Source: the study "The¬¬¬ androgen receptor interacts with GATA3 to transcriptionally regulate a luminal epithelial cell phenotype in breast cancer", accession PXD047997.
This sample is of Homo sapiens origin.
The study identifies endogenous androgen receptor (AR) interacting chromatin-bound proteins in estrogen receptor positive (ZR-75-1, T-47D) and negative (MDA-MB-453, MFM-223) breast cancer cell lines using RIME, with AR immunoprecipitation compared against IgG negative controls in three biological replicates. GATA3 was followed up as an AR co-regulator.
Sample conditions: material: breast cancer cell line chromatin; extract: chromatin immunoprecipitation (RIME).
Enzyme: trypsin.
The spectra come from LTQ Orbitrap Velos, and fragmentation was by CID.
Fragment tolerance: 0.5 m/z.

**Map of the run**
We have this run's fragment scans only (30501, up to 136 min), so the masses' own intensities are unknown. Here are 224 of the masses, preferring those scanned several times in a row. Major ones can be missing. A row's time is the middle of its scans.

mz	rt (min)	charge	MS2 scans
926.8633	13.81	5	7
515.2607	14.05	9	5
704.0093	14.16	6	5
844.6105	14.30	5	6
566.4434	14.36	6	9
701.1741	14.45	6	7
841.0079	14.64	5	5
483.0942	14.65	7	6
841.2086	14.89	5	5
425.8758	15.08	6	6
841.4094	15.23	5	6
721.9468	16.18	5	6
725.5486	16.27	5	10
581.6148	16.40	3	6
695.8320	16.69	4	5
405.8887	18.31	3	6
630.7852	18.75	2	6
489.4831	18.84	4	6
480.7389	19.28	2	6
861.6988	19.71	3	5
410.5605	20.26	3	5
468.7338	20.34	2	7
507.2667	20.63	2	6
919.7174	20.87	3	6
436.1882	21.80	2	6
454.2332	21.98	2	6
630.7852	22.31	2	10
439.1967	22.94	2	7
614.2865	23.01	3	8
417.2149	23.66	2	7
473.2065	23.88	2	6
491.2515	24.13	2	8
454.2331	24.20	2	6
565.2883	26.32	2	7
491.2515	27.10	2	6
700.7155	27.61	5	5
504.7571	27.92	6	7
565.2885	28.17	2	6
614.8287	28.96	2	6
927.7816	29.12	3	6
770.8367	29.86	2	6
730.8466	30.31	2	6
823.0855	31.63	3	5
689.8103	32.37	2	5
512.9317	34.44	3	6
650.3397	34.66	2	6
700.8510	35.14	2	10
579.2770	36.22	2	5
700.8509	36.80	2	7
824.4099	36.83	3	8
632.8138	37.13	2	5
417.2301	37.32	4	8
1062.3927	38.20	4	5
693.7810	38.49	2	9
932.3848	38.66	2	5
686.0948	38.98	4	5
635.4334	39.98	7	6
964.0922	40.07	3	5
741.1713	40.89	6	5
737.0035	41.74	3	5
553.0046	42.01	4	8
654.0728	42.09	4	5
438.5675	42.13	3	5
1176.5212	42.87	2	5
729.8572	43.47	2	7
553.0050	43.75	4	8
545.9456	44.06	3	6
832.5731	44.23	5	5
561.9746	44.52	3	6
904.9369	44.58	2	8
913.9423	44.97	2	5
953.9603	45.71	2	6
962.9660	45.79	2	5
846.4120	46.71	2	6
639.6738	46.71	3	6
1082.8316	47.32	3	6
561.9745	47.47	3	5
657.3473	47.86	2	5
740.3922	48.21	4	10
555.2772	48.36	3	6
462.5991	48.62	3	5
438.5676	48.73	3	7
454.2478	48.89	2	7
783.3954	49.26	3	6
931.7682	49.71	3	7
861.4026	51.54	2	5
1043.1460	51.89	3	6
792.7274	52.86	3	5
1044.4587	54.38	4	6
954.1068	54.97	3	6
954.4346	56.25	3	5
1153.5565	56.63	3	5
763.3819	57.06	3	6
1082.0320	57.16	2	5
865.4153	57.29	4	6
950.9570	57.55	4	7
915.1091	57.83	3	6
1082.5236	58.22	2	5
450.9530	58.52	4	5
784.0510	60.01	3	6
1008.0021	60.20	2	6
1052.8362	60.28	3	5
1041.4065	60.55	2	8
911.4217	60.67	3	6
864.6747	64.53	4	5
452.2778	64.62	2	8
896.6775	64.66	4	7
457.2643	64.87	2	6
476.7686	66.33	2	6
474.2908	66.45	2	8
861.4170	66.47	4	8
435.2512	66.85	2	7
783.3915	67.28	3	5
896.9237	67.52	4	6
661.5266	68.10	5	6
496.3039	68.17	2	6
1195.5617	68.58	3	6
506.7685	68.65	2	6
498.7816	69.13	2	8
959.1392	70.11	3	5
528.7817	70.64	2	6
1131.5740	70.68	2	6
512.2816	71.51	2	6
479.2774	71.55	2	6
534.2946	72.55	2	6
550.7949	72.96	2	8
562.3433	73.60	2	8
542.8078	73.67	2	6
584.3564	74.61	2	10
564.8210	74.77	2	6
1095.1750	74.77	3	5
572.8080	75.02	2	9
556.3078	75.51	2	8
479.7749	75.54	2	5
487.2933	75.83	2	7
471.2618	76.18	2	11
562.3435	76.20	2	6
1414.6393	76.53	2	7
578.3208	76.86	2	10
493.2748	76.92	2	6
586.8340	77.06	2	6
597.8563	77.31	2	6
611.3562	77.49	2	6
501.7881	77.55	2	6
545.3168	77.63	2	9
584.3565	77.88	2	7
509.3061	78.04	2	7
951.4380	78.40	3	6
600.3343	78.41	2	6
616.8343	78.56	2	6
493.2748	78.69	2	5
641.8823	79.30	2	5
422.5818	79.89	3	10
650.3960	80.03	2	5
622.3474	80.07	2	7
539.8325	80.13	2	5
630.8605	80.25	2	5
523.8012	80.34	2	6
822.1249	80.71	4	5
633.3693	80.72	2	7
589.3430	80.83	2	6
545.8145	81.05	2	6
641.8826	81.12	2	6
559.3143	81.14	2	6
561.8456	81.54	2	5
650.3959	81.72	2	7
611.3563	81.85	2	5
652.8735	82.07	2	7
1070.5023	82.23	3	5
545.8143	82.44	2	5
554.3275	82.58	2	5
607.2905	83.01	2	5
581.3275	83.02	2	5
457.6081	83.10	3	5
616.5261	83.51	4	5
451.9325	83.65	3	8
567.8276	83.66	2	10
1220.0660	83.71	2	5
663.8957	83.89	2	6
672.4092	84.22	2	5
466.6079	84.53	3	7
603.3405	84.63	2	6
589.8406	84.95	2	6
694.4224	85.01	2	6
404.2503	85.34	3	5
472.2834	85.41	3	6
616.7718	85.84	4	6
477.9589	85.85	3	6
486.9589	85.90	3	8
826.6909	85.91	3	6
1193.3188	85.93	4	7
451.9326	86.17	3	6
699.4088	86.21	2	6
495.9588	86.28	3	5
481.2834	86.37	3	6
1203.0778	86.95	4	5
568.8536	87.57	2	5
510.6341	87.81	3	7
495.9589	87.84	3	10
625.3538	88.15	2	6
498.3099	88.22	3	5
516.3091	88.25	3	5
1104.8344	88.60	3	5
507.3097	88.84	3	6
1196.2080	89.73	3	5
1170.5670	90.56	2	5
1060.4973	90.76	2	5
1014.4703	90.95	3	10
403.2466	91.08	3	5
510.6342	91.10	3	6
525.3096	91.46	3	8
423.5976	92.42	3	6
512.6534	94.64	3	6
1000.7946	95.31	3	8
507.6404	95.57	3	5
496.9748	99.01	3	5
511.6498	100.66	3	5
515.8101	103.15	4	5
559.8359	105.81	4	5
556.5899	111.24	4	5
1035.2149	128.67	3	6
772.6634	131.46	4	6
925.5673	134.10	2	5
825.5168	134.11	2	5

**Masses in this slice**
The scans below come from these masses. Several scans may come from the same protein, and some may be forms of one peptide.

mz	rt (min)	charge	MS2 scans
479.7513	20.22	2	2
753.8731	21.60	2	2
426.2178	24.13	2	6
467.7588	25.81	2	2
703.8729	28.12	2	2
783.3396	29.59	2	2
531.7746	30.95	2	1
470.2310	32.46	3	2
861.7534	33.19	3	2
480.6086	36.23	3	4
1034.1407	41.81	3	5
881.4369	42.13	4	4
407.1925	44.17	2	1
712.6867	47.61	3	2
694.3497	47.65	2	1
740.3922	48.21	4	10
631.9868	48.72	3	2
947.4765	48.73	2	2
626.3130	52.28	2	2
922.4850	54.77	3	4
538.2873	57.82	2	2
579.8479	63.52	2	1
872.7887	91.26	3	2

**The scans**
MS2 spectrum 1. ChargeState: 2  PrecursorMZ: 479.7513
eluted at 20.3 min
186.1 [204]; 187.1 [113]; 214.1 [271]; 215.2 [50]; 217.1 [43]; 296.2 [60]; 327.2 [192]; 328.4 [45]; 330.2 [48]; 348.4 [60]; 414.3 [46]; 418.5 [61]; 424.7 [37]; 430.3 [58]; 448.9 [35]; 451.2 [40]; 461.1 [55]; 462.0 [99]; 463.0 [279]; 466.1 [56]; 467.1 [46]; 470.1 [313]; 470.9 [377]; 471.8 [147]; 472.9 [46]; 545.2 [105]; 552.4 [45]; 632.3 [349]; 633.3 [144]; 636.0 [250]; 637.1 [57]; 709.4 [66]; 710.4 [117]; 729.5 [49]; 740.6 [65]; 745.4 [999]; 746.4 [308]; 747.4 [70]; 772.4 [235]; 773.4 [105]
Ions assigned: y2 +PA = 187.1, y4 +SR = 430.3, y5 +D = 545.2, y6 +S = 632.3, y7 +L = 745.4, b2 +NV = 214.1, b3 +L = 327.2, b4 +S = 414.3, b7 +DSR = 772.4, a2 = 186.1, precursor-18^2 = 470.9, y6 13C = 633.3, y7 13C = 746.4, b7 13C = 773.4
Putative IDs:
1. NVLSDSRPA - confident, 99%
Source protein: Coronin-1B (CORO1B, Q9BR76)

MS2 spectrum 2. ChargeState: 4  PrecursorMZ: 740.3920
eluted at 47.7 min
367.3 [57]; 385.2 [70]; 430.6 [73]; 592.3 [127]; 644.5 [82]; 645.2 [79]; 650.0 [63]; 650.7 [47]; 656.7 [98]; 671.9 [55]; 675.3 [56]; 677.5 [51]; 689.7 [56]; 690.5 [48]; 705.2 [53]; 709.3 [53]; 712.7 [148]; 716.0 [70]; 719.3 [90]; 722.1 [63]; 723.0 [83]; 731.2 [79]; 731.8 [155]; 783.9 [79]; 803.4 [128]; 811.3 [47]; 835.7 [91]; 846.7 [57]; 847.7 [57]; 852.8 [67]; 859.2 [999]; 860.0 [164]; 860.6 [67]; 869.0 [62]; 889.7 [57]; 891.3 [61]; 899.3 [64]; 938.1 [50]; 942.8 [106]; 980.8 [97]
Ions assigned: y5 = 592.3, y6 +I = 705.2, y8 +PG = 859.2, b4 = 385.2, b10 = 891.3, b19^2 = 942.8, b8-18 = 719.3
Putative IDs:
1. SPSLPAPSPGWTSSPKPPLQSPGIPPNHK - fairly confident, 90%
Source protein: B-cell CLL/lymphoma 9 protein (BCL9, O00512)

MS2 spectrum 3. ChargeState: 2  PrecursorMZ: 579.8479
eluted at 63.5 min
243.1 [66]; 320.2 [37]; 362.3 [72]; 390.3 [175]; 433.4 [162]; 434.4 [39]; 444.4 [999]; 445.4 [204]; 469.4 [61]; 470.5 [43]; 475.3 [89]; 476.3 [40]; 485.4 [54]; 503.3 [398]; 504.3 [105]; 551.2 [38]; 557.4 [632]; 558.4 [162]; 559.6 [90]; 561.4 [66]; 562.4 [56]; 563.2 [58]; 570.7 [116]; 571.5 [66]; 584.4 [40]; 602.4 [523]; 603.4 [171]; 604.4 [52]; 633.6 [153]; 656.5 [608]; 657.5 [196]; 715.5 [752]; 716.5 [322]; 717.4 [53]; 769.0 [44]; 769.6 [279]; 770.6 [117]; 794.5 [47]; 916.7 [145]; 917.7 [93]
Ions assigned: y4 = 444.4, y5 +L = 557.4, y6 +V = 656.5, y7 +L = 769.6, y8 +F = 916.7, b4 = 243.1, b5 +F = 390.3, b6 +L = 503.3, b7 +V = 602.4, b8 +L = 715.5, b6-18 = 485.4, b7-18 = 584.4, b9-18 = 794.5, a5 = 362.3, a6 = 475.3, precursor-18^2 = 570.7, y4 13C = 445.4, b6 13C = 504.3, y5 13C = 558.4, b7 13C = 603.4, y6 13C = 657.5, b8 13C = 716.5, y7 13C = 770.6, y8 13C = 917.7
Putative IDs:
1. GGGAFLVLPLSK - confident, 99%
Source protein: Coronin-1B (CORO1B, Q9BR76)

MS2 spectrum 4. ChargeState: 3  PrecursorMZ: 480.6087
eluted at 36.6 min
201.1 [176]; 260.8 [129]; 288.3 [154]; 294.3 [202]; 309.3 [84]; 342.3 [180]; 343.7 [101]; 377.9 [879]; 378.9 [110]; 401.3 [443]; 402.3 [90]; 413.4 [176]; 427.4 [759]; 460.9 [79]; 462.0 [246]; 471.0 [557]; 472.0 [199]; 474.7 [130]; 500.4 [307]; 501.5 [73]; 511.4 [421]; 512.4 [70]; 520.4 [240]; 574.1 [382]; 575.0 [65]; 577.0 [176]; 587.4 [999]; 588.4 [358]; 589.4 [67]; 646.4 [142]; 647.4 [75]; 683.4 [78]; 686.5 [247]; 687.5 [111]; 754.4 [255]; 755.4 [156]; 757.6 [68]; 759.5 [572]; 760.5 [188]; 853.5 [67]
Ions assigned: y2 +LR = 288.3, y3 +L = 401.3, y4 +V = 500.4, y5 +S = 587.4, y6 +V = 686.5, y6^2 = 343.7, y7 +A = 757.6, y8^2 +Y = 460.9, y10^2 +PE = 574.1, b2 +RH = 294.3, b4^2 +PE = 260.8, b5 +Y = 683.4, b5^2 = 342.3, b6 +A = 754.4, b6^2 = 377.9, b7 +V = 853.5, b7^2 = 427.4, b8^2 +S = 471.0, b10^2 +VL = 577.0, b8-18^2 = 462.0, b9-18^2 = 511.4, b4 or b9^2 = 520.4, precursor-18^3 = 474.7, y3 13C = 402.3, y4 13C = 501.5, y5 13C = 588.4, y6 13C = 687.5, b6 13C = 755.4
Putative IDs:
1. RHPEYAVSVLLR - confident, 99%
Source protein: Albumin (ALB, P02769, Bos taurus), a common contaminant

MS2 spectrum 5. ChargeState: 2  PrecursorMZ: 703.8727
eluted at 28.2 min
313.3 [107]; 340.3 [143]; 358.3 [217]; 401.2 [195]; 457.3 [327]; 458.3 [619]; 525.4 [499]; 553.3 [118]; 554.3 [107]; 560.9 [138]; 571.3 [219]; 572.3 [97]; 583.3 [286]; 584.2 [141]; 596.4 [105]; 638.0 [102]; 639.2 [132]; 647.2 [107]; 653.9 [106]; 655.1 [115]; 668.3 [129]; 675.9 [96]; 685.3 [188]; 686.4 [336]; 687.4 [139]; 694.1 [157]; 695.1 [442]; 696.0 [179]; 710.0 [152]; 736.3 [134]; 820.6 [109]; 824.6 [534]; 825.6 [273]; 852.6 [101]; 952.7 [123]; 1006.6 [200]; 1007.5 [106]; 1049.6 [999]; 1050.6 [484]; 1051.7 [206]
Ions assigned: y3 +PER = 401.2, y7 = 824.6, y9 +GA = 952.7, y10 +P = 1049.6, y10^2 = 525.4, y11^2 +A = 560.9, y12^2 +A = 596.4, b5 = 358.3, b8 +PGA = 583.3, b12 = 1006.6, precursor-18^2 = 695.1, b8 13C = 584.2, y7 13C = 825.6, b12 13C = 1007.5, y10 13C = 1050.6
Putative IDs:
1. ASGAAPGAPVQVPER - confident, 99%
Source protein: Mitogen-activated protein kinase-binding protein 1 (MAPKBP1, O60336)

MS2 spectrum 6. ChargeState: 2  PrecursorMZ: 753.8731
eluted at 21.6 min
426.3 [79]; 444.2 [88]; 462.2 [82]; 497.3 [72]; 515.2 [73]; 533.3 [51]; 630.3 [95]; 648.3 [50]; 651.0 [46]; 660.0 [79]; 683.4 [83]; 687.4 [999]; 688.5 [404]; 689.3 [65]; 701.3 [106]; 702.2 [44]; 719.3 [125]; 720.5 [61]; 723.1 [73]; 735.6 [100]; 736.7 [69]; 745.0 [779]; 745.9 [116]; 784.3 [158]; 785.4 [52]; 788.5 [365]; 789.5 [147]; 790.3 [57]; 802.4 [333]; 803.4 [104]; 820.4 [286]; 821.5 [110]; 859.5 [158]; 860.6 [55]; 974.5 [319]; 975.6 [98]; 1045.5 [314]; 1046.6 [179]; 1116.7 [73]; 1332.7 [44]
Ions assigned: y7 = 687.4, y8 +T = 788.5, y9 +A = 859.5, y10 +D = 974.5, y11 +A = 1045.5, y12 +A = 1116.7, y14^2 +TT = 660.0, b5 = 462.2, b6 +A = 533.3, b7 +D = 648.3, b8 +A = 719.3, b9 +T = 820.4, b15 = 1332.7, y14-18^2 = 651.0, b5-18 = 444.2, b6-18 = 515.2, b7-18 = 630.3, b8-18 = 701.3, b9-18 = 802.4, precursor-18^2 = 745.0, y7 13C = 688.5, b8-18 13C = 702.2, b8 13C = 720.5, y8 13C = 789.5, b9-18 13C = 803.4, b9 13C = 821.5, y9 13C = 860.6, y10 13C = 975.6, y11 13C = 1046.6
Putative IDs:
1. STTTAADATPSGSLAR - confident, 99%
Source protein: Coronin-1B (CORO1B, Q9BR76)

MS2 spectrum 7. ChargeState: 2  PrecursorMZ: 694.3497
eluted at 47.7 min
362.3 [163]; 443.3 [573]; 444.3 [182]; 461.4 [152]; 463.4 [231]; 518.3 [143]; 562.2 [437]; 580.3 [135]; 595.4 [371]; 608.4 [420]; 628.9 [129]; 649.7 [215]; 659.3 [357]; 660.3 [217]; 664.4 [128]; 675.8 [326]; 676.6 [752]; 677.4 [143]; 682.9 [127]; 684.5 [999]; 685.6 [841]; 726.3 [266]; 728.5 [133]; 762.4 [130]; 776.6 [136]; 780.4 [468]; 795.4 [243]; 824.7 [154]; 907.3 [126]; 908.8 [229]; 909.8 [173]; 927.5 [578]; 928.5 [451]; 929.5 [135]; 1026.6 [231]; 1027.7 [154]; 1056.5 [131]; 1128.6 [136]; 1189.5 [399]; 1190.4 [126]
Ions assigned: y4 = 463.4, y7 +STE = 780.4, y8 +F = 927.5, y9 +V = 1026.6, y10 +Y = 1189.5, y10^2 = 595.4, b3 +VVY = 362.3, b4 +V = 461.4, b5 +F = 608.4, b9 = 1056.5, y7-18 = 762.4, b4-18 = 443.3, a5 = 580.3, b4-18 13C = 444.3, y9 13C = 1027.7, y10 13C = 1190.4
Putative IDs:
1. VVYVFSTEMANK - confident, 99%
Source protein: B-cell CLL/lymphoma 9 protein (BCL9, O00512)

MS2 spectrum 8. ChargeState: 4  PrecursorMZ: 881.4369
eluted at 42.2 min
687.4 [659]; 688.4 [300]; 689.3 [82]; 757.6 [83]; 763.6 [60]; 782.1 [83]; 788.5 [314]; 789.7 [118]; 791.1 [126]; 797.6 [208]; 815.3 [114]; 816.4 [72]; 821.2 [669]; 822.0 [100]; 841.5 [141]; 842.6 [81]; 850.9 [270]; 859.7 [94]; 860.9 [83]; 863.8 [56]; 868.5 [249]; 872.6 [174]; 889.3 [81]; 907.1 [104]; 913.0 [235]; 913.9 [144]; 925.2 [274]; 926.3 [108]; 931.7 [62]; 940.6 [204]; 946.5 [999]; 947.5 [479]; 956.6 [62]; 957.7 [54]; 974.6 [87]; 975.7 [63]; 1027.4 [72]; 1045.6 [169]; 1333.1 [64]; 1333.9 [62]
Against scan 6, the neutral mass is about 2015.99 Da heavier. Recurring here: scan 6's y7, y8, y9, y10 and y11.
Ions assigned: y7 = 687.4, y8 +T = 788.5, y9 +A = 859.7, y10 +D = 974.6, y11 +A = 1045.6, b9 = 940.6, b19^2 = 925.2, b30^3 = 946.5, y10-18 = 956.6, y9-18 or a8 = 841.5, y7 13C = 688.4, y10 13C = 975.7
Putative IDs:
1. NVLSDSRPAMAPGSSHLGAPASTTTAADATPSGSLAR - fairly confident, 90%
Source protein: Coronin-1B (CORO1B, Q9BR76)

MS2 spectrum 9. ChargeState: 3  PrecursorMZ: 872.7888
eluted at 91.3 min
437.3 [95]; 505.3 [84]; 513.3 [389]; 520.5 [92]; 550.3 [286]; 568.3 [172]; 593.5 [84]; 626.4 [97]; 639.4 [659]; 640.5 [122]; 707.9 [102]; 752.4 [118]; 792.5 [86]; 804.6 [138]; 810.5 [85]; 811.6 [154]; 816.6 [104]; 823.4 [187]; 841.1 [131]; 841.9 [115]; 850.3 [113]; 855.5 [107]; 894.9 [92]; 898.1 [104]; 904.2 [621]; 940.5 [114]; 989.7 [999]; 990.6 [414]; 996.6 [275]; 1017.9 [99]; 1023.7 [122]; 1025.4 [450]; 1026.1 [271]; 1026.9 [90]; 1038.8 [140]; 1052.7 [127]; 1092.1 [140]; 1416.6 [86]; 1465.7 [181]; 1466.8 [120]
Ions assigned: y5 = 513.3, y6 +I = 626.4, y8 +AI = 810.5, y16^2 = 841.1, y19^2 +PSL = 989.7, y20^2 +A = 1025.4, b5 = 568.3, b6 +A = 639.4, b8 +PS = 823.4, b17^2 = 904.2, b20^2 +AII = 1052.7, y8-18 = 792.5, b4-18 = 437.3, b5-18 = 550.3, b17-18^2 = 894.9, b21-18^2 = 1092.1, b6 13C = 640.5
Putative IDs:
1. (pyro)-QLETLAPSLQDPSQDSLAIIPSGPR - fairly confident, 90%
Source protein: Mitogen-activated protein kinase-binding protein 1 (MAPKBP1, O60336)

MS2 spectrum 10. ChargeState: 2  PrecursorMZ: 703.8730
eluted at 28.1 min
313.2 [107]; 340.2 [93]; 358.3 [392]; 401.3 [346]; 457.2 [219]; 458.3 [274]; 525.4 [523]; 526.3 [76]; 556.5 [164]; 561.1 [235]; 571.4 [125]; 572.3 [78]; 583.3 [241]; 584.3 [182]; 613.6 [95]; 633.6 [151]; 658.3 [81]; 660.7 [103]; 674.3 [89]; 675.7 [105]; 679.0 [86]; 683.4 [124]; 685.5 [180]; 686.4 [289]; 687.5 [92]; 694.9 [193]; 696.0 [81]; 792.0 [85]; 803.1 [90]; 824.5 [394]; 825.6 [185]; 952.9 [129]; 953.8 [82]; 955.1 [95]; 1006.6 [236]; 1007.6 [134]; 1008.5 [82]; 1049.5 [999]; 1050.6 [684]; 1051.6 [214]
The same precursor as scan 5 and at about the same time. Shared peaks include that scan's b5, b8, b12, y3, y7, y10, y10^2 and y11^2.
Ions assigned: y3 +PER = 401.3, y7 = 824.5, y10 +PGA = 1049.5, y10^2 = 525.4, y11^2 +A = 561.1, b5 = 358.3, b8 +PGA = 583.3, b12 = 1006.6, b5-18 = 340.2, precursor-18^2 = 694.9, y7 13C = 825.6, b12 13C = 1007.6, y10 13C = 1050.6
Putative IDs:
1. ASGAAPGAPVQVPER - fairly confident, 85%
2. other - doubtful, 15%
Source protein: Mitogen-activated protein kinase-binding protein 1 (MAPKBP1, O60336)

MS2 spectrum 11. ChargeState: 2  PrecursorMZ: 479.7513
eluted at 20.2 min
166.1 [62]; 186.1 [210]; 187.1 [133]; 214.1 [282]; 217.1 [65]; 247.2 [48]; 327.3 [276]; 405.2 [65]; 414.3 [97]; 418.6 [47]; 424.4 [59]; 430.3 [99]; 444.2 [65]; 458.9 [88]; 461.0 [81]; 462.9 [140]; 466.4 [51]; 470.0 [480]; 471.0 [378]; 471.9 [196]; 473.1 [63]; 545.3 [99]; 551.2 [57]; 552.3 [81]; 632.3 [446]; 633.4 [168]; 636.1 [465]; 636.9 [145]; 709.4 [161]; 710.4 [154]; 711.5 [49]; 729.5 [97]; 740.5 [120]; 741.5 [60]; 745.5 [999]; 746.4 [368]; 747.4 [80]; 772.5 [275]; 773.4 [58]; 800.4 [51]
The same precursor as scan 1 and at about the same time. Shared peaks include scan 1's b3, b4, b7, y2, y4, y5, y6 and y7.
Ions assigned: y2 +PA = 187.1, y4 +SR = 430.3, y5 +D = 545.3, y6 +S = 632.3, y7 +L = 745.5, b2 +NV = 214.1, b3 +L = 327.3, b4 +S = 414.3, b7 +DSR = 772.5, a2 = 186.1, y6 13C = 633.4, y7 13C = 746.4, b7 13C = 773.4
Putative IDs:
1. NVLSDSRPA - confident, 99%
Source protein: Coronin-1B (CORO1B, Q9BR76)

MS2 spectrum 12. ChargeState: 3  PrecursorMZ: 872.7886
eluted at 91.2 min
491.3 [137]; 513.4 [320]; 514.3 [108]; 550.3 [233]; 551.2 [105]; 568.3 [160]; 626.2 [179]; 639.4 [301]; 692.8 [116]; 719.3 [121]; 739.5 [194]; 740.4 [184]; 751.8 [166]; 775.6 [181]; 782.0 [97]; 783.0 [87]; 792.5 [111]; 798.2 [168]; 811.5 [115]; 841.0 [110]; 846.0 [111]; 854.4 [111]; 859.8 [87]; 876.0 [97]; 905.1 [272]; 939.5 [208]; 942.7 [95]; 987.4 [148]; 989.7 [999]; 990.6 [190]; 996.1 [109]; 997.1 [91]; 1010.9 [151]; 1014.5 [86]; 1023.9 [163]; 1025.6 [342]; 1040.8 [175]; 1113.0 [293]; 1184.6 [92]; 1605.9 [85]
Same precursor as scan 9 and at about the same time. Recurring here: that scan's b5, b6, y5, y16^2 and y19^2.
Ions assigned: y5 = 513.4, y7 +II = 739.5, y16^2 = 841.0, y19^2 +PSL = 989.7, b5 = 568.3, b6 +A = 639.4, b18^2 = 939.5, b19^2 +I = 996.1, y8-18 = 792.5, b5-18 = 550.3, y5 13C = 514.3, b5-18 13C = 551.2
Putative IDs:
1. (pyro)-QLETLAPSLQDPSQDSLAIIPSGPR - fairly confident, 90%
Source protein: Mitogen-activated protein kinase-binding protein 1 (MAPKBP1, O60336)

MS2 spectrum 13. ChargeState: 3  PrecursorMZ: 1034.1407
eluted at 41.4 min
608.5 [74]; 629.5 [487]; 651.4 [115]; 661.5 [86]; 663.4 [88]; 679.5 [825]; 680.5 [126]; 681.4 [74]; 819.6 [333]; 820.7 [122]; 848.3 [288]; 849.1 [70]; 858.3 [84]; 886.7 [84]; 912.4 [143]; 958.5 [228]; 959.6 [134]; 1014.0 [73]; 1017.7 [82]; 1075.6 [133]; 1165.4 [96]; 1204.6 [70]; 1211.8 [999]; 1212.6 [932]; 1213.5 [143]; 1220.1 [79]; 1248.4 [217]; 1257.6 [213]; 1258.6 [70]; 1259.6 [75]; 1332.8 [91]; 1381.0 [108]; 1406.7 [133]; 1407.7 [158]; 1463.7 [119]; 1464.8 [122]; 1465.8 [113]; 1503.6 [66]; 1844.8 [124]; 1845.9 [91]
Ions assigned: y10 = 958.5, y13 +P(ox)GE = 1257.6, y13^2 = 629.5, y17^2 = 819.6, y18^2 +G = 848.3, y21^2 +GFQ = 1014.0, y25^2 = 1211.8, y29^2 = 1381.0, b7 = 608.5, b8 +A = 679.5, b15 = 1406.7, b16 +G = 1463.7, b19^2 +PPG = 858.3, b8-18 = 661.5, a8 = 651.4, b8 13C = 680.5, y10 13C = 959.6, y13 13C = 1258.6, b16 13C = 1464.8
Putative IDs:
1. GLP(ox)GPP(ox)GAP(ox)GPQGFQGPPGEP(ox)GEPGASGPM(ox)GP(ox)R - doubtful, 15%
2. GLP(ox)GPP(ox)GAP(ox)GPQGFQGPPGEP(ox)GEPGASGP(ox)M(ox)GPR - doubtful, 15%
3. other - leaning, 70%
Source protein: Collagen alpha-1(I) chain (COL1A1, P02452), if the peptide is right

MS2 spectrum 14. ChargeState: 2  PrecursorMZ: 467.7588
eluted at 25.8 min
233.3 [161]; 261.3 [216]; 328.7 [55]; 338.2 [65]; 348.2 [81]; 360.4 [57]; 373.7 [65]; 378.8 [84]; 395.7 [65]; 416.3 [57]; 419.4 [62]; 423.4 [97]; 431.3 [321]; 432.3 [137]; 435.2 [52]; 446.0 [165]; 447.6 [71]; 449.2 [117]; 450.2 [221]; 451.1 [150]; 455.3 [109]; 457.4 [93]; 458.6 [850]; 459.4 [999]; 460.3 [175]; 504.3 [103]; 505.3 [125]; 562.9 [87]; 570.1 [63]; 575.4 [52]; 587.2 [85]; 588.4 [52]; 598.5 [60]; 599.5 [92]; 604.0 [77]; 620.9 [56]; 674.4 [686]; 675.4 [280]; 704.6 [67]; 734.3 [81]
Ions assigned: y4 = 431.3, y7 +SGV = 674.4, b2 +LF = 261.3, b3 +S = 348.2, b5 +GV = 504.3, b6 +A = 575.4, a2 = 233.3, precursor-18^2 = 458.6, y7 13C = 675.4
Putative IDs:
1. LFSGVANAR - fairly confident, 95%
Source protein: Mitogen-activated protein kinase-binding protein 1 (MAPKBP1, O60336)

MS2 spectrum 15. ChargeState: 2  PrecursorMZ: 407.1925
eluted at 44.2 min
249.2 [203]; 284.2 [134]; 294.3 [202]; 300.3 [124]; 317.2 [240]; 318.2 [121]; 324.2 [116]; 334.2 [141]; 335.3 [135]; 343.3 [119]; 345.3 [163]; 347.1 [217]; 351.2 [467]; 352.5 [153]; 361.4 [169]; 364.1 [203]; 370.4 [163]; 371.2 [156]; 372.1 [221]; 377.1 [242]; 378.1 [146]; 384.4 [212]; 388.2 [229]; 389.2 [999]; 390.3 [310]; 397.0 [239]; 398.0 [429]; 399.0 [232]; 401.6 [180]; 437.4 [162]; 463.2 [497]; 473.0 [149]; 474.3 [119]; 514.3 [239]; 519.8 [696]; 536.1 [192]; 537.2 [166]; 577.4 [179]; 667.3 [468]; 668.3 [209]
Ions assigned: y2 +FQ = 294.3, y3 +G = 351.2, y4 +Y = 514.3, b3 +LGE = 300.3, b4 +Y = 463.2, b6 +GF = 667.3, precursor-18^2 = 398.0, b6 13C = 668.3
Putative IDs:
1. LGEYGFQ - fairly confident, 85%
2. other - doubtful, 15%
Source protein: Albumin (ALB, P02769, Bos taurus), a common contaminant

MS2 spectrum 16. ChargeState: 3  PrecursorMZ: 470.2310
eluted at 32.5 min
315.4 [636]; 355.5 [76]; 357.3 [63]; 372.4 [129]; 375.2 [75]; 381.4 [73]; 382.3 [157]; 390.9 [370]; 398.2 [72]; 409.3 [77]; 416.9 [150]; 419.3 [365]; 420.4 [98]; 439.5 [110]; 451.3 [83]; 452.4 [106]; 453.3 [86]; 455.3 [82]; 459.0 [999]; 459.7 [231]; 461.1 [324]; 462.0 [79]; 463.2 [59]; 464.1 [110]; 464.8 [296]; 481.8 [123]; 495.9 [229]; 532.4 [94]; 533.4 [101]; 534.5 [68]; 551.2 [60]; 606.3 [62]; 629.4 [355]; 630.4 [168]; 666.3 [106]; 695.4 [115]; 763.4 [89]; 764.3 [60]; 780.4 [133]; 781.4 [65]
Ions assigned: y3 +FPR = 419.3, y4 +I = 532.4, y5 +P = 629.4, y5^2 = 315.4, y6^2 +N = 372.4, b3 +HME = 398.2, b6 +PGN = 666.3, b7 +N = 780.4, b7^2 = 390.9, b8^2 +P = 439.5, b9^2 +I = 495.9, y3 13C = 420.4, y5 13C = 630.4, b7 13C = 781.4
Putative IDs:
1. HMEPGNNPIFPR - fairly confident, 90%
Source protein: B-cell CLL/lymphoma 9 protein (BCL9, O00512)

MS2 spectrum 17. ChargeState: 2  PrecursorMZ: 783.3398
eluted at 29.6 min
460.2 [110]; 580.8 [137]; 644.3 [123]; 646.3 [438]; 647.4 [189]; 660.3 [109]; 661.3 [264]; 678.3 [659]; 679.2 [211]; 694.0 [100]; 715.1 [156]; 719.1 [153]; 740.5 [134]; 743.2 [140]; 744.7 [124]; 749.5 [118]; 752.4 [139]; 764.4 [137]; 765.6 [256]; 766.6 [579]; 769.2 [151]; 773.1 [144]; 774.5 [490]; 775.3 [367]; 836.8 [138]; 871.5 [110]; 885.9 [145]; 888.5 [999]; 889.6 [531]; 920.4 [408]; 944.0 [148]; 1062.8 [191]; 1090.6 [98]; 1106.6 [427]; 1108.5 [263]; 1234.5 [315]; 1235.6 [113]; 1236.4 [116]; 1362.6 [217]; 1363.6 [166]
Ions assigned: y4 = 460.2, y5 +W = 646.3, y7 +NQ = 888.5, y9 +GY = 1108.5, y10 +Q = 1236.4, b6 = 678.3, b8 +NQ = 920.4, b9 +W = 1106.6, b10 +Q = 1234.5, b11 +Q = 1362.6, y7-17 = 871.5, b6-18 = 660.3, b6-17 = 661.3, y5 13C = 647.4, b6 13C = 679.2, y7 13C = 889.6, b10 13C = 1235.6, b11 13C = 1363.6
Putative IDs:
1. NQSQGYNQWQQGQ - confident, 99%
Source protein: Heterogeneous nuclear ribonucleoprotein U (HNRNPU, Q00839)

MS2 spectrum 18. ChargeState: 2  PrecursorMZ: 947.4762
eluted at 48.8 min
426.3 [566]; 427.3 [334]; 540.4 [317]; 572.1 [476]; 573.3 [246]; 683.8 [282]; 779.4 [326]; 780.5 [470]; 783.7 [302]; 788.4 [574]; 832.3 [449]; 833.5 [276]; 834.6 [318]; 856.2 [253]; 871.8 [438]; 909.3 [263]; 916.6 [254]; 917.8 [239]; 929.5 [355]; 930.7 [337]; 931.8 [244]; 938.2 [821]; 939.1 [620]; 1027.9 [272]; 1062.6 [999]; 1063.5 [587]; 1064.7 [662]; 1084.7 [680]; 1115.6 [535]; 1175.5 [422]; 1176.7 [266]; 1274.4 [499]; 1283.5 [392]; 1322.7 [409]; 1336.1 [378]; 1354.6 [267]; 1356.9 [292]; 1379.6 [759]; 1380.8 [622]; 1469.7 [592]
Ions assigned: y4 = 426.3, y5 +N = 540.4, y8 +PAA = 779.4, y11 +DPA = 1062.6, y12 +L = 1175.5, y13 +F = 1322.7, y14 +G = 1379.6, y16^2 +SV = 783.7, b6 = 572.1, b8 +FL = 832.3, b11 +DPA = 1115.6, b13 +PA = 1283.5, b14 +A = 1354.6, y9-17 = 833.5, precursor-18^2 = 938.2, y11 13C = 1063.5, y12 13C = 1176.7, y14 13C = 1380.8
Putative IDs:
1. AQESVGFLDPAPAANPGPR - confident, 99%
Source protein: Mitogen-activated protein kinase-binding protein 1 (MAPKBP1, O60336)

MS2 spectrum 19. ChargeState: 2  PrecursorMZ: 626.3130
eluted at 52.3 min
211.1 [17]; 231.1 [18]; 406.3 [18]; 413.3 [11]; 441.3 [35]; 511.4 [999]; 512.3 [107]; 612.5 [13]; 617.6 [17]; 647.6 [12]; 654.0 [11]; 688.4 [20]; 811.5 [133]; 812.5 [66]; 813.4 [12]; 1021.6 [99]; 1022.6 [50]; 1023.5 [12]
Ions assigned: y7 = 811.5, y9 +PL = 1021.6, y9^2 = 511.4, b2 +MV = 231.1, b4 +PL = 441.3, y7 13C = 812.5, y9 13C = 1022.6
Putative IDs:
1. MVPLPFGEHPQ - tentative, 60%
2. other - tentative, 40%
Source protein: B-cell CLL/lymphoma 9 protein (BCL9, O00512), if the peptide is right

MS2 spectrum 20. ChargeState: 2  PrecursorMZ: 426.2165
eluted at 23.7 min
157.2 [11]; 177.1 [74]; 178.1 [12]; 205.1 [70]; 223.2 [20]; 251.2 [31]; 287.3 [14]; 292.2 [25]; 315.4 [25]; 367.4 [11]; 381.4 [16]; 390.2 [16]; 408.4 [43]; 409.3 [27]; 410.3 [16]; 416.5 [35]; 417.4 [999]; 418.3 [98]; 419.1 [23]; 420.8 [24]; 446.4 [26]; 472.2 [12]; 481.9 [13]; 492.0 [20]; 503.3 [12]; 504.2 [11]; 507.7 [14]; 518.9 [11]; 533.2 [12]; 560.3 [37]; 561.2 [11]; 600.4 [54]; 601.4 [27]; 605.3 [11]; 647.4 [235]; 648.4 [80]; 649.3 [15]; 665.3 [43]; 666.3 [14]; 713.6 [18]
Ions assigned: y7 = 647.4, b2 +GF = 205.1, b3 +S = 292.2, a2 = 177.1, precursor-18^2 = 417.4, y7 13C = 648.4
Putative IDs:
1. GFSGLDGAK - fairly confident, 85%
2. GFVTGGADK - doubtful, 5%
Source protein: Collagen alpha-1(I) chain (COL1A1, P02452)

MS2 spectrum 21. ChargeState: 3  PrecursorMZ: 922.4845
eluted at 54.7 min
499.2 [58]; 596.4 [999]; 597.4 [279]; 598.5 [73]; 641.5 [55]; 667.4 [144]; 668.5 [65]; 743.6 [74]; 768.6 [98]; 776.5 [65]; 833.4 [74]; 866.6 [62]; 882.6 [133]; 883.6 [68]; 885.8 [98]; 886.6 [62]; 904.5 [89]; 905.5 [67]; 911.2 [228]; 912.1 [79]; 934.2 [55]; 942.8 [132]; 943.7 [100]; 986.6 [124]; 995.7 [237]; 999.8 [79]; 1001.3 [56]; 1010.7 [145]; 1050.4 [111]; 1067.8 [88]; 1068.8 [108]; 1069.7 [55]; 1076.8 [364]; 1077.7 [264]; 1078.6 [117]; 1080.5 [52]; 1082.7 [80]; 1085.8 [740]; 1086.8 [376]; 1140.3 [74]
Ions assigned: y5 = 596.4, y6 +A = 667.4, y7 +T = 768.6, y8 +N = 882.6, y10 +SL = 1082.7, b7 = 776.5, b9 +PL = 986.6, b14^2 = 743.6, b18^2 = 942.8, b19^2 +N = 999.8, b20^2 +T = 1050.4, b21^2 +A = 1085.8, y22-18^2 = 1140.3, b21-18^2 = 1076.8, y9 or y19^2 = 995.7, y5 13C = 597.4, y6 13C = 668.5, y8 13C = 883.6
Putative IDs:
1. LSHMPPLPLNPSSNPTSLNTAPPVQR - fairly confident, 90%
Source protein: B-cell CLL/lymphoma 9 protein (BCL9, O00512)

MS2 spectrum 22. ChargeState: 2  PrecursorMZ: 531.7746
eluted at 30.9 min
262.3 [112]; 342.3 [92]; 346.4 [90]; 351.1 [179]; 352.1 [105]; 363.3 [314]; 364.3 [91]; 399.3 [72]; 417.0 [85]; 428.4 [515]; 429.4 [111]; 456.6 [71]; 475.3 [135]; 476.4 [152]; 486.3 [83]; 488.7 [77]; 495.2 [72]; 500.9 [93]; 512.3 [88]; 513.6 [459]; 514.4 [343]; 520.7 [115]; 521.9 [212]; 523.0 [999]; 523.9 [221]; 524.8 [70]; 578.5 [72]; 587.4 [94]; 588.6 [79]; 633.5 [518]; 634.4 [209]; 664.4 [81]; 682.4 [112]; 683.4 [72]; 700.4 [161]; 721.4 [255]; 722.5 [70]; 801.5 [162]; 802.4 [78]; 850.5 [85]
Ions assigned: y2 +SR = 262.3, y3 +T = 363.3, y4 +I = 476.4, y6 +ST = 664.4, y7 +G = 721.4, y8 +E = 850.5, y9^2 +V = 475.3, b3 +(ac)-AVE = 342.3, b4 +G = 399.3, b5 +S = 486.3, b6 +T = 587.4, b7 +I = 700.4, b8 +T = 801.5, b7-18 = 682.4, precursor-18^2 = 523.0, y3 13C = 364.3, y7 13C = 722.5, b8 13C = 802.4
Putative IDs:
1. (ac)-AVEGSTITSR - confident, 99%
Source protein: Mitogen-activated protein kinase-binding protein 1 (MAPKBP1, O60336)

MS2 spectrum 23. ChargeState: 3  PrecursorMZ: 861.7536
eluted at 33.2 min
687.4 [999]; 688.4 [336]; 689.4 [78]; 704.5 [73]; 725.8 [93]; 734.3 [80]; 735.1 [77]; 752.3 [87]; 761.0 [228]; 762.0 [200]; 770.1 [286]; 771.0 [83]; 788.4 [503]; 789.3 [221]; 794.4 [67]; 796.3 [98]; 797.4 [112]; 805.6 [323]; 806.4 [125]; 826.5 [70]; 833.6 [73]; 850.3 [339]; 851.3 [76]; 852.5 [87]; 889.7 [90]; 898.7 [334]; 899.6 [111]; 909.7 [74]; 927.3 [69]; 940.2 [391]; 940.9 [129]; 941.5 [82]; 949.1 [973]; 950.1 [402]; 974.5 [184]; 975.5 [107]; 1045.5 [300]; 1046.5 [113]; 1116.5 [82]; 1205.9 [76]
Relative to scan 8, this peptide measures about 939.48 Da lighter. The peaks in common include scan 8's y7, y8, y10 and y11.
Ions assigned: y7 = 687.4, y8 +T = 788.4, y10 +DA = 974.5, y11 +A = 1045.5, y12 +A = 1116.5, y26^3 = 794.4, b16^2 = 734.3, b17^2 +A = 770.1, b18^2 +A = 805.6, b20^2 +DA = 898.7, b21^2 +T = 949.1, b17-18^2 = 761.0, b20-18^2 = 889.7, b21-18^2 = 940.2, y7 13C = 688.4, y10 13C = 975.5, y11 13C = 1046.5
Putative IDs:
1. MAPGSSHLGAPASTTTAADATPSGSLAR - fairly confident, 90%
Source protein: Coronin-1B (CORO1B, Q9BR76)

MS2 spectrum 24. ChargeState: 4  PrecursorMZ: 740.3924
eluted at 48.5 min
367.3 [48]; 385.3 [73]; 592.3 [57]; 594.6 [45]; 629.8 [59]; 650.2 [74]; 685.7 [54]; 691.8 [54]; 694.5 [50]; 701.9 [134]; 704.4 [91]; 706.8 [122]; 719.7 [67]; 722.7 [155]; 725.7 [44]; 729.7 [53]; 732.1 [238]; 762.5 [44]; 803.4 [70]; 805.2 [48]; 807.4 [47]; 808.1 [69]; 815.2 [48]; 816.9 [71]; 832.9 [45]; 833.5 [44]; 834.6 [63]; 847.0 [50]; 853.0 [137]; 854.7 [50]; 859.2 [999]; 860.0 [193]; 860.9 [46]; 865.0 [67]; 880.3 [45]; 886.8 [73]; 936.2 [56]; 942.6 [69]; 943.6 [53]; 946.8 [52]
Ions assigned: y5 = 592.3, y7 +GI = 762.5, b4 = 385.3, b7 +PAP = 650.2, y25-18^3 = 853.0, b4-18 = 367.3, y25^3 or y8 = 859.2
Putative IDs:
1. SPSLPAPSPGWTSSPKPPLQSPGIPPNHK - fairly confident, 90%
Source protein: B-cell CLL/lymphoma 9 protein (BCL9, O00512)

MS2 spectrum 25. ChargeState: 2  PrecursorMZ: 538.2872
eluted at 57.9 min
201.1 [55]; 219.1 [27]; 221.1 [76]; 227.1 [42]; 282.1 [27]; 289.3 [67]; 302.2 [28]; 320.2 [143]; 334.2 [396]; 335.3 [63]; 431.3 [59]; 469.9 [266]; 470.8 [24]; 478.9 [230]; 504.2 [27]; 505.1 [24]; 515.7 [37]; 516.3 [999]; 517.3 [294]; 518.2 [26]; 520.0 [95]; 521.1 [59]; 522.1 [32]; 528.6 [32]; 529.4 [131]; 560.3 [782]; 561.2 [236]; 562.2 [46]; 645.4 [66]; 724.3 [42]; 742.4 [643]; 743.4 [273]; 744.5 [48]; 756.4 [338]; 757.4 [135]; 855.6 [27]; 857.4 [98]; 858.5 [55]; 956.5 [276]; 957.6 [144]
Ions assigned: y2 +VT = 219.1, y3 +T = 320.2, y5 +PV = 516.3, y6 +E = 645.4, y7 +P = 742.4, y8 +L = 855.6, b2 +GY = 221.1, b3 +L = 334.2, b4 +P = 431.3, b5 +E = 560.3, b7 +PV = 756.4, b8 +T = 857.4, b9 +V = 956.5, y2-18 = 201.1, y3-18 = 302.2, y7-18 = 724.3, precursor-18^2 = 529.4, y5 13C = 517.3, b5 13C = 561.2, y7 13C = 743.4, b7 13C = 757.4, b8 13C = 858.5, b9 13C = 957.6
Putative IDs:
1. GYLPEPVTVT - confident, 99%

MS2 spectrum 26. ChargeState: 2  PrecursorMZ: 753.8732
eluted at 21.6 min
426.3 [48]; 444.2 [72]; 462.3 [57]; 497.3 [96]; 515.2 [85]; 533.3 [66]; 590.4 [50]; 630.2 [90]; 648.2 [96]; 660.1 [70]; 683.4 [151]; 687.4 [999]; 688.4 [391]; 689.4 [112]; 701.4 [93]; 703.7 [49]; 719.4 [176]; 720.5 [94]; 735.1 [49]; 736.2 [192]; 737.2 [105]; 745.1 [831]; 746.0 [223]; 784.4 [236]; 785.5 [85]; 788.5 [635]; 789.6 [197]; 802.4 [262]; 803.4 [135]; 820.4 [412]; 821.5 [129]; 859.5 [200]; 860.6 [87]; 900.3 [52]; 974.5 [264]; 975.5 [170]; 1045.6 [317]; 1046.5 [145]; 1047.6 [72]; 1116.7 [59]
The same precursor as scan 6 and at about the same time. The peaks in common include scan 6's b9, y7, y8, y9, y10, y11, y12 and y14^2.
Ions assigned: y6 = 590.4, y7 +P = 687.4, y8 +T = 788.5, y9 +A = 859.5, y10 +D = 974.5, y11 +A = 1045.6, y12 +A = 1116.7, y14^2 +TT = 660.1, b5 = 462.3, b6 +A = 533.3, b7 +D = 648.2, b8 +A = 719.4, b9 +T = 820.4, b5-18 = 444.2, b6-18 = 515.2, b9-18 = 802.4, b8-18 or y15-18^2 = 701.4, precursor-18^2 = 745.1, y7 13C = 688.4, b8 13C = 720.5, y8 13C = 789.6, b9-18 13C = 803.4, b9 13C = 821.5, y9 13C = 860.6, y10 13C = 975.5, y11 13C = 1046.5
Putative IDs:
1. STTTAADATPSGSLAR - confident, 99%
Source protein: Coronin-1B (CORO1B, Q9BR76)

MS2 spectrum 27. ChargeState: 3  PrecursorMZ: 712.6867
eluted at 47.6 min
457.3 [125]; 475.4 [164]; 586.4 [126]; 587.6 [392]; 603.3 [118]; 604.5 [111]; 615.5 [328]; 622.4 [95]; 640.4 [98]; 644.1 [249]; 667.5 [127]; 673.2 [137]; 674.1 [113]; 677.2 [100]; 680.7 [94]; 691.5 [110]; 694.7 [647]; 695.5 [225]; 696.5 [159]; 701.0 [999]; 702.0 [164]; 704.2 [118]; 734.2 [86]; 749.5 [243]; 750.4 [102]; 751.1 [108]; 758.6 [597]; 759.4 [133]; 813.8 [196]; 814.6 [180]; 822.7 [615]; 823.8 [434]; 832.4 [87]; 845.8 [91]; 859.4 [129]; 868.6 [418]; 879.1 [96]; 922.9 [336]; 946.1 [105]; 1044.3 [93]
Ions assigned: y11^2 = 587.6, y12^2 +L = 644.1, y13^2 +T = 694.7, y14^2 +Q = 758.6, y15^2 +Q = 822.7, y16^2 +L = 879.1, y17^2 +S = 922.9, y17^3 = 615.5, b11^2 = 673.2, b17^2 = 946.1, b5-18 = 603.3, b7-18 = 832.4, b6 or y14-18^2 = 749.5
Putative IDs:
1. EYSLQQTLDEHSSSITAVK - confident, 99%
Source protein: Mitogen-activated protein kinase-binding protein 1 (MAPKBP1, O60336)

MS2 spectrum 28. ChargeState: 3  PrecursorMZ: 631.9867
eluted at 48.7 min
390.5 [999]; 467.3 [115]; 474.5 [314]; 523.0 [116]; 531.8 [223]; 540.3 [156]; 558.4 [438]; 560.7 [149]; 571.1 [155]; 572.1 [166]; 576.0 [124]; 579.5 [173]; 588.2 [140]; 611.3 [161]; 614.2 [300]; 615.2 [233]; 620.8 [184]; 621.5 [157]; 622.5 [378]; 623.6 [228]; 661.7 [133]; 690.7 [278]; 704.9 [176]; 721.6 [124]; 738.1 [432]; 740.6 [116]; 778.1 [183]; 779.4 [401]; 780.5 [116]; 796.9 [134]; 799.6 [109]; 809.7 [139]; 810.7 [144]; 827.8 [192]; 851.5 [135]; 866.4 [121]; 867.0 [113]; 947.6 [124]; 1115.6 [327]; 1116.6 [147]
Same neutral mass as scan 18, at another charge and at about the same time. Recurring here: scan 18's b11, y5 and y8.
Ions assigned: y5 = 540.3, y6 +A = 611.3, y8 +PA = 779.4, y8^2 = 390.5, y11^2 +DPA = 531.8, y12^2 +L = 588.2, y13^2 +F = 661.7, y14^2 +G = 690.7, b11 = 1115.6, b11^2 = 558.4, y12-18^2 = 579.5, b18-18^2 = 851.5, y10^2 or b9^2 = 474.5, b10^2 or y11-18^2 = 523.0, y10 or b9 = 947.6, y8 13C = 780.5, b11 13C = 1116.6
Putative IDs:
1. AQESVGFLDPAPAANPGPR - fairly confident, 90%
Source protein: Mitogen-activated protein kinase-binding protein 1 (MAPKBP1, O60336)

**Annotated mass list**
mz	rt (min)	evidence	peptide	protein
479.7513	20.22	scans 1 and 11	NVLSDSRPA	CORO1B
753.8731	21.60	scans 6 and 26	STTTAADATPSGSLAR	CORO1B
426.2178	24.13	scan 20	GFSGLDGAK	COL1A1
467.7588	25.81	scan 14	LFSGVANAR	MAPKBP1
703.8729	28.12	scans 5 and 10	ASGAAPGAPVQVPER	MAPKBP1
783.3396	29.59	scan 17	NQSQGYNQWQQGQ	HNRNPU
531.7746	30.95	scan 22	(ac)-AVEGSTITSR	MAPKBP1
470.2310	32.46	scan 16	HMEPGNNPIFPR	BCL9
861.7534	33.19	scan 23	MAPGSSHLGAPASTTTAADATPSGSLAR	CORO1B
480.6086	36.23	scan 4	RHPEYAVSVLLR	ALB of Bos taurus, a contaminant
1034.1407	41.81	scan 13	GLP(ox)GPP(ox)GAP(ox)GPQGFQGPPGEP(ox)GEPGASGPM(ox)GP(ox)R (only a guess)	COL1A1, if the peptide is right
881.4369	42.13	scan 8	NVLSDSRPAMAPGSSHLGAPASTTTAADATPSGSLAR	CORO1B
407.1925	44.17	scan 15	LGEYGFQ	ALB of Bos taurus, a contaminant
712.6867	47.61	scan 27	EYSLQQTLDEHSSSITAVK	MAPKBP1
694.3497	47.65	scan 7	VVYVFSTEMANK	BCL9
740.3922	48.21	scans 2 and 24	SPSLPAPSPGWTSSPKPPLQSPGIPPNHK	BCL9
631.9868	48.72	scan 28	AQESVGFLDPAPAANPGPR	MAPKBP1
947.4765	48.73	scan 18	AQESVGFLDPAPAANPGPR	MAPKBP1
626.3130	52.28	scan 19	MVPLPFGEHPQ (uncertain)	BCL9, if the peptide is right
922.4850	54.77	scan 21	LSHMPPLPLNPSSNPTSLNTAPPVQR	BCL9
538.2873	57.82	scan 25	GYLPEPVTVT	-
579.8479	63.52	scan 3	GGGAFLVLPLSK	CORO1B
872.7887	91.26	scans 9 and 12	(pyro)-QLETLAPSLQDPSQDSLAIIPSGPR	MAPKBP1

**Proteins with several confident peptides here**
- Scans 1, 3, 6, 8, 11, 23 and 26: 5 peptides of Coronin-1B (CORO1B, Q9BR76). These scans cover residues 56-67 and 410-446 of its 489 residues.
- Scans 2, 7, 16, 21 and 24: 4 peptides of B-cell CLL/lymphoma 9 protein (BCL9, O00512). These scans cover residues 176-187, 668-679, 814-839 and 923-951 of its 1426 residues. Scan 19 may belong here too.
- Scans 4 and 15: 2 peptides of Albumin (ALB, P02769, Bos taurus), a common contaminant. These scans cover residues 360-371 and 421-427 of its 607 residues.
- Scans 5, 9, 10, 12, 14, 18, 22, 27 and 28: 6 peptides of Mitogen-activated protein kinase-binding protein 1 (MAPKBP1, O60336). These scans cover residues 2-11, 335-343, 556-574, 834-852, 874-898 and 1077-1091 of its 1514 residues.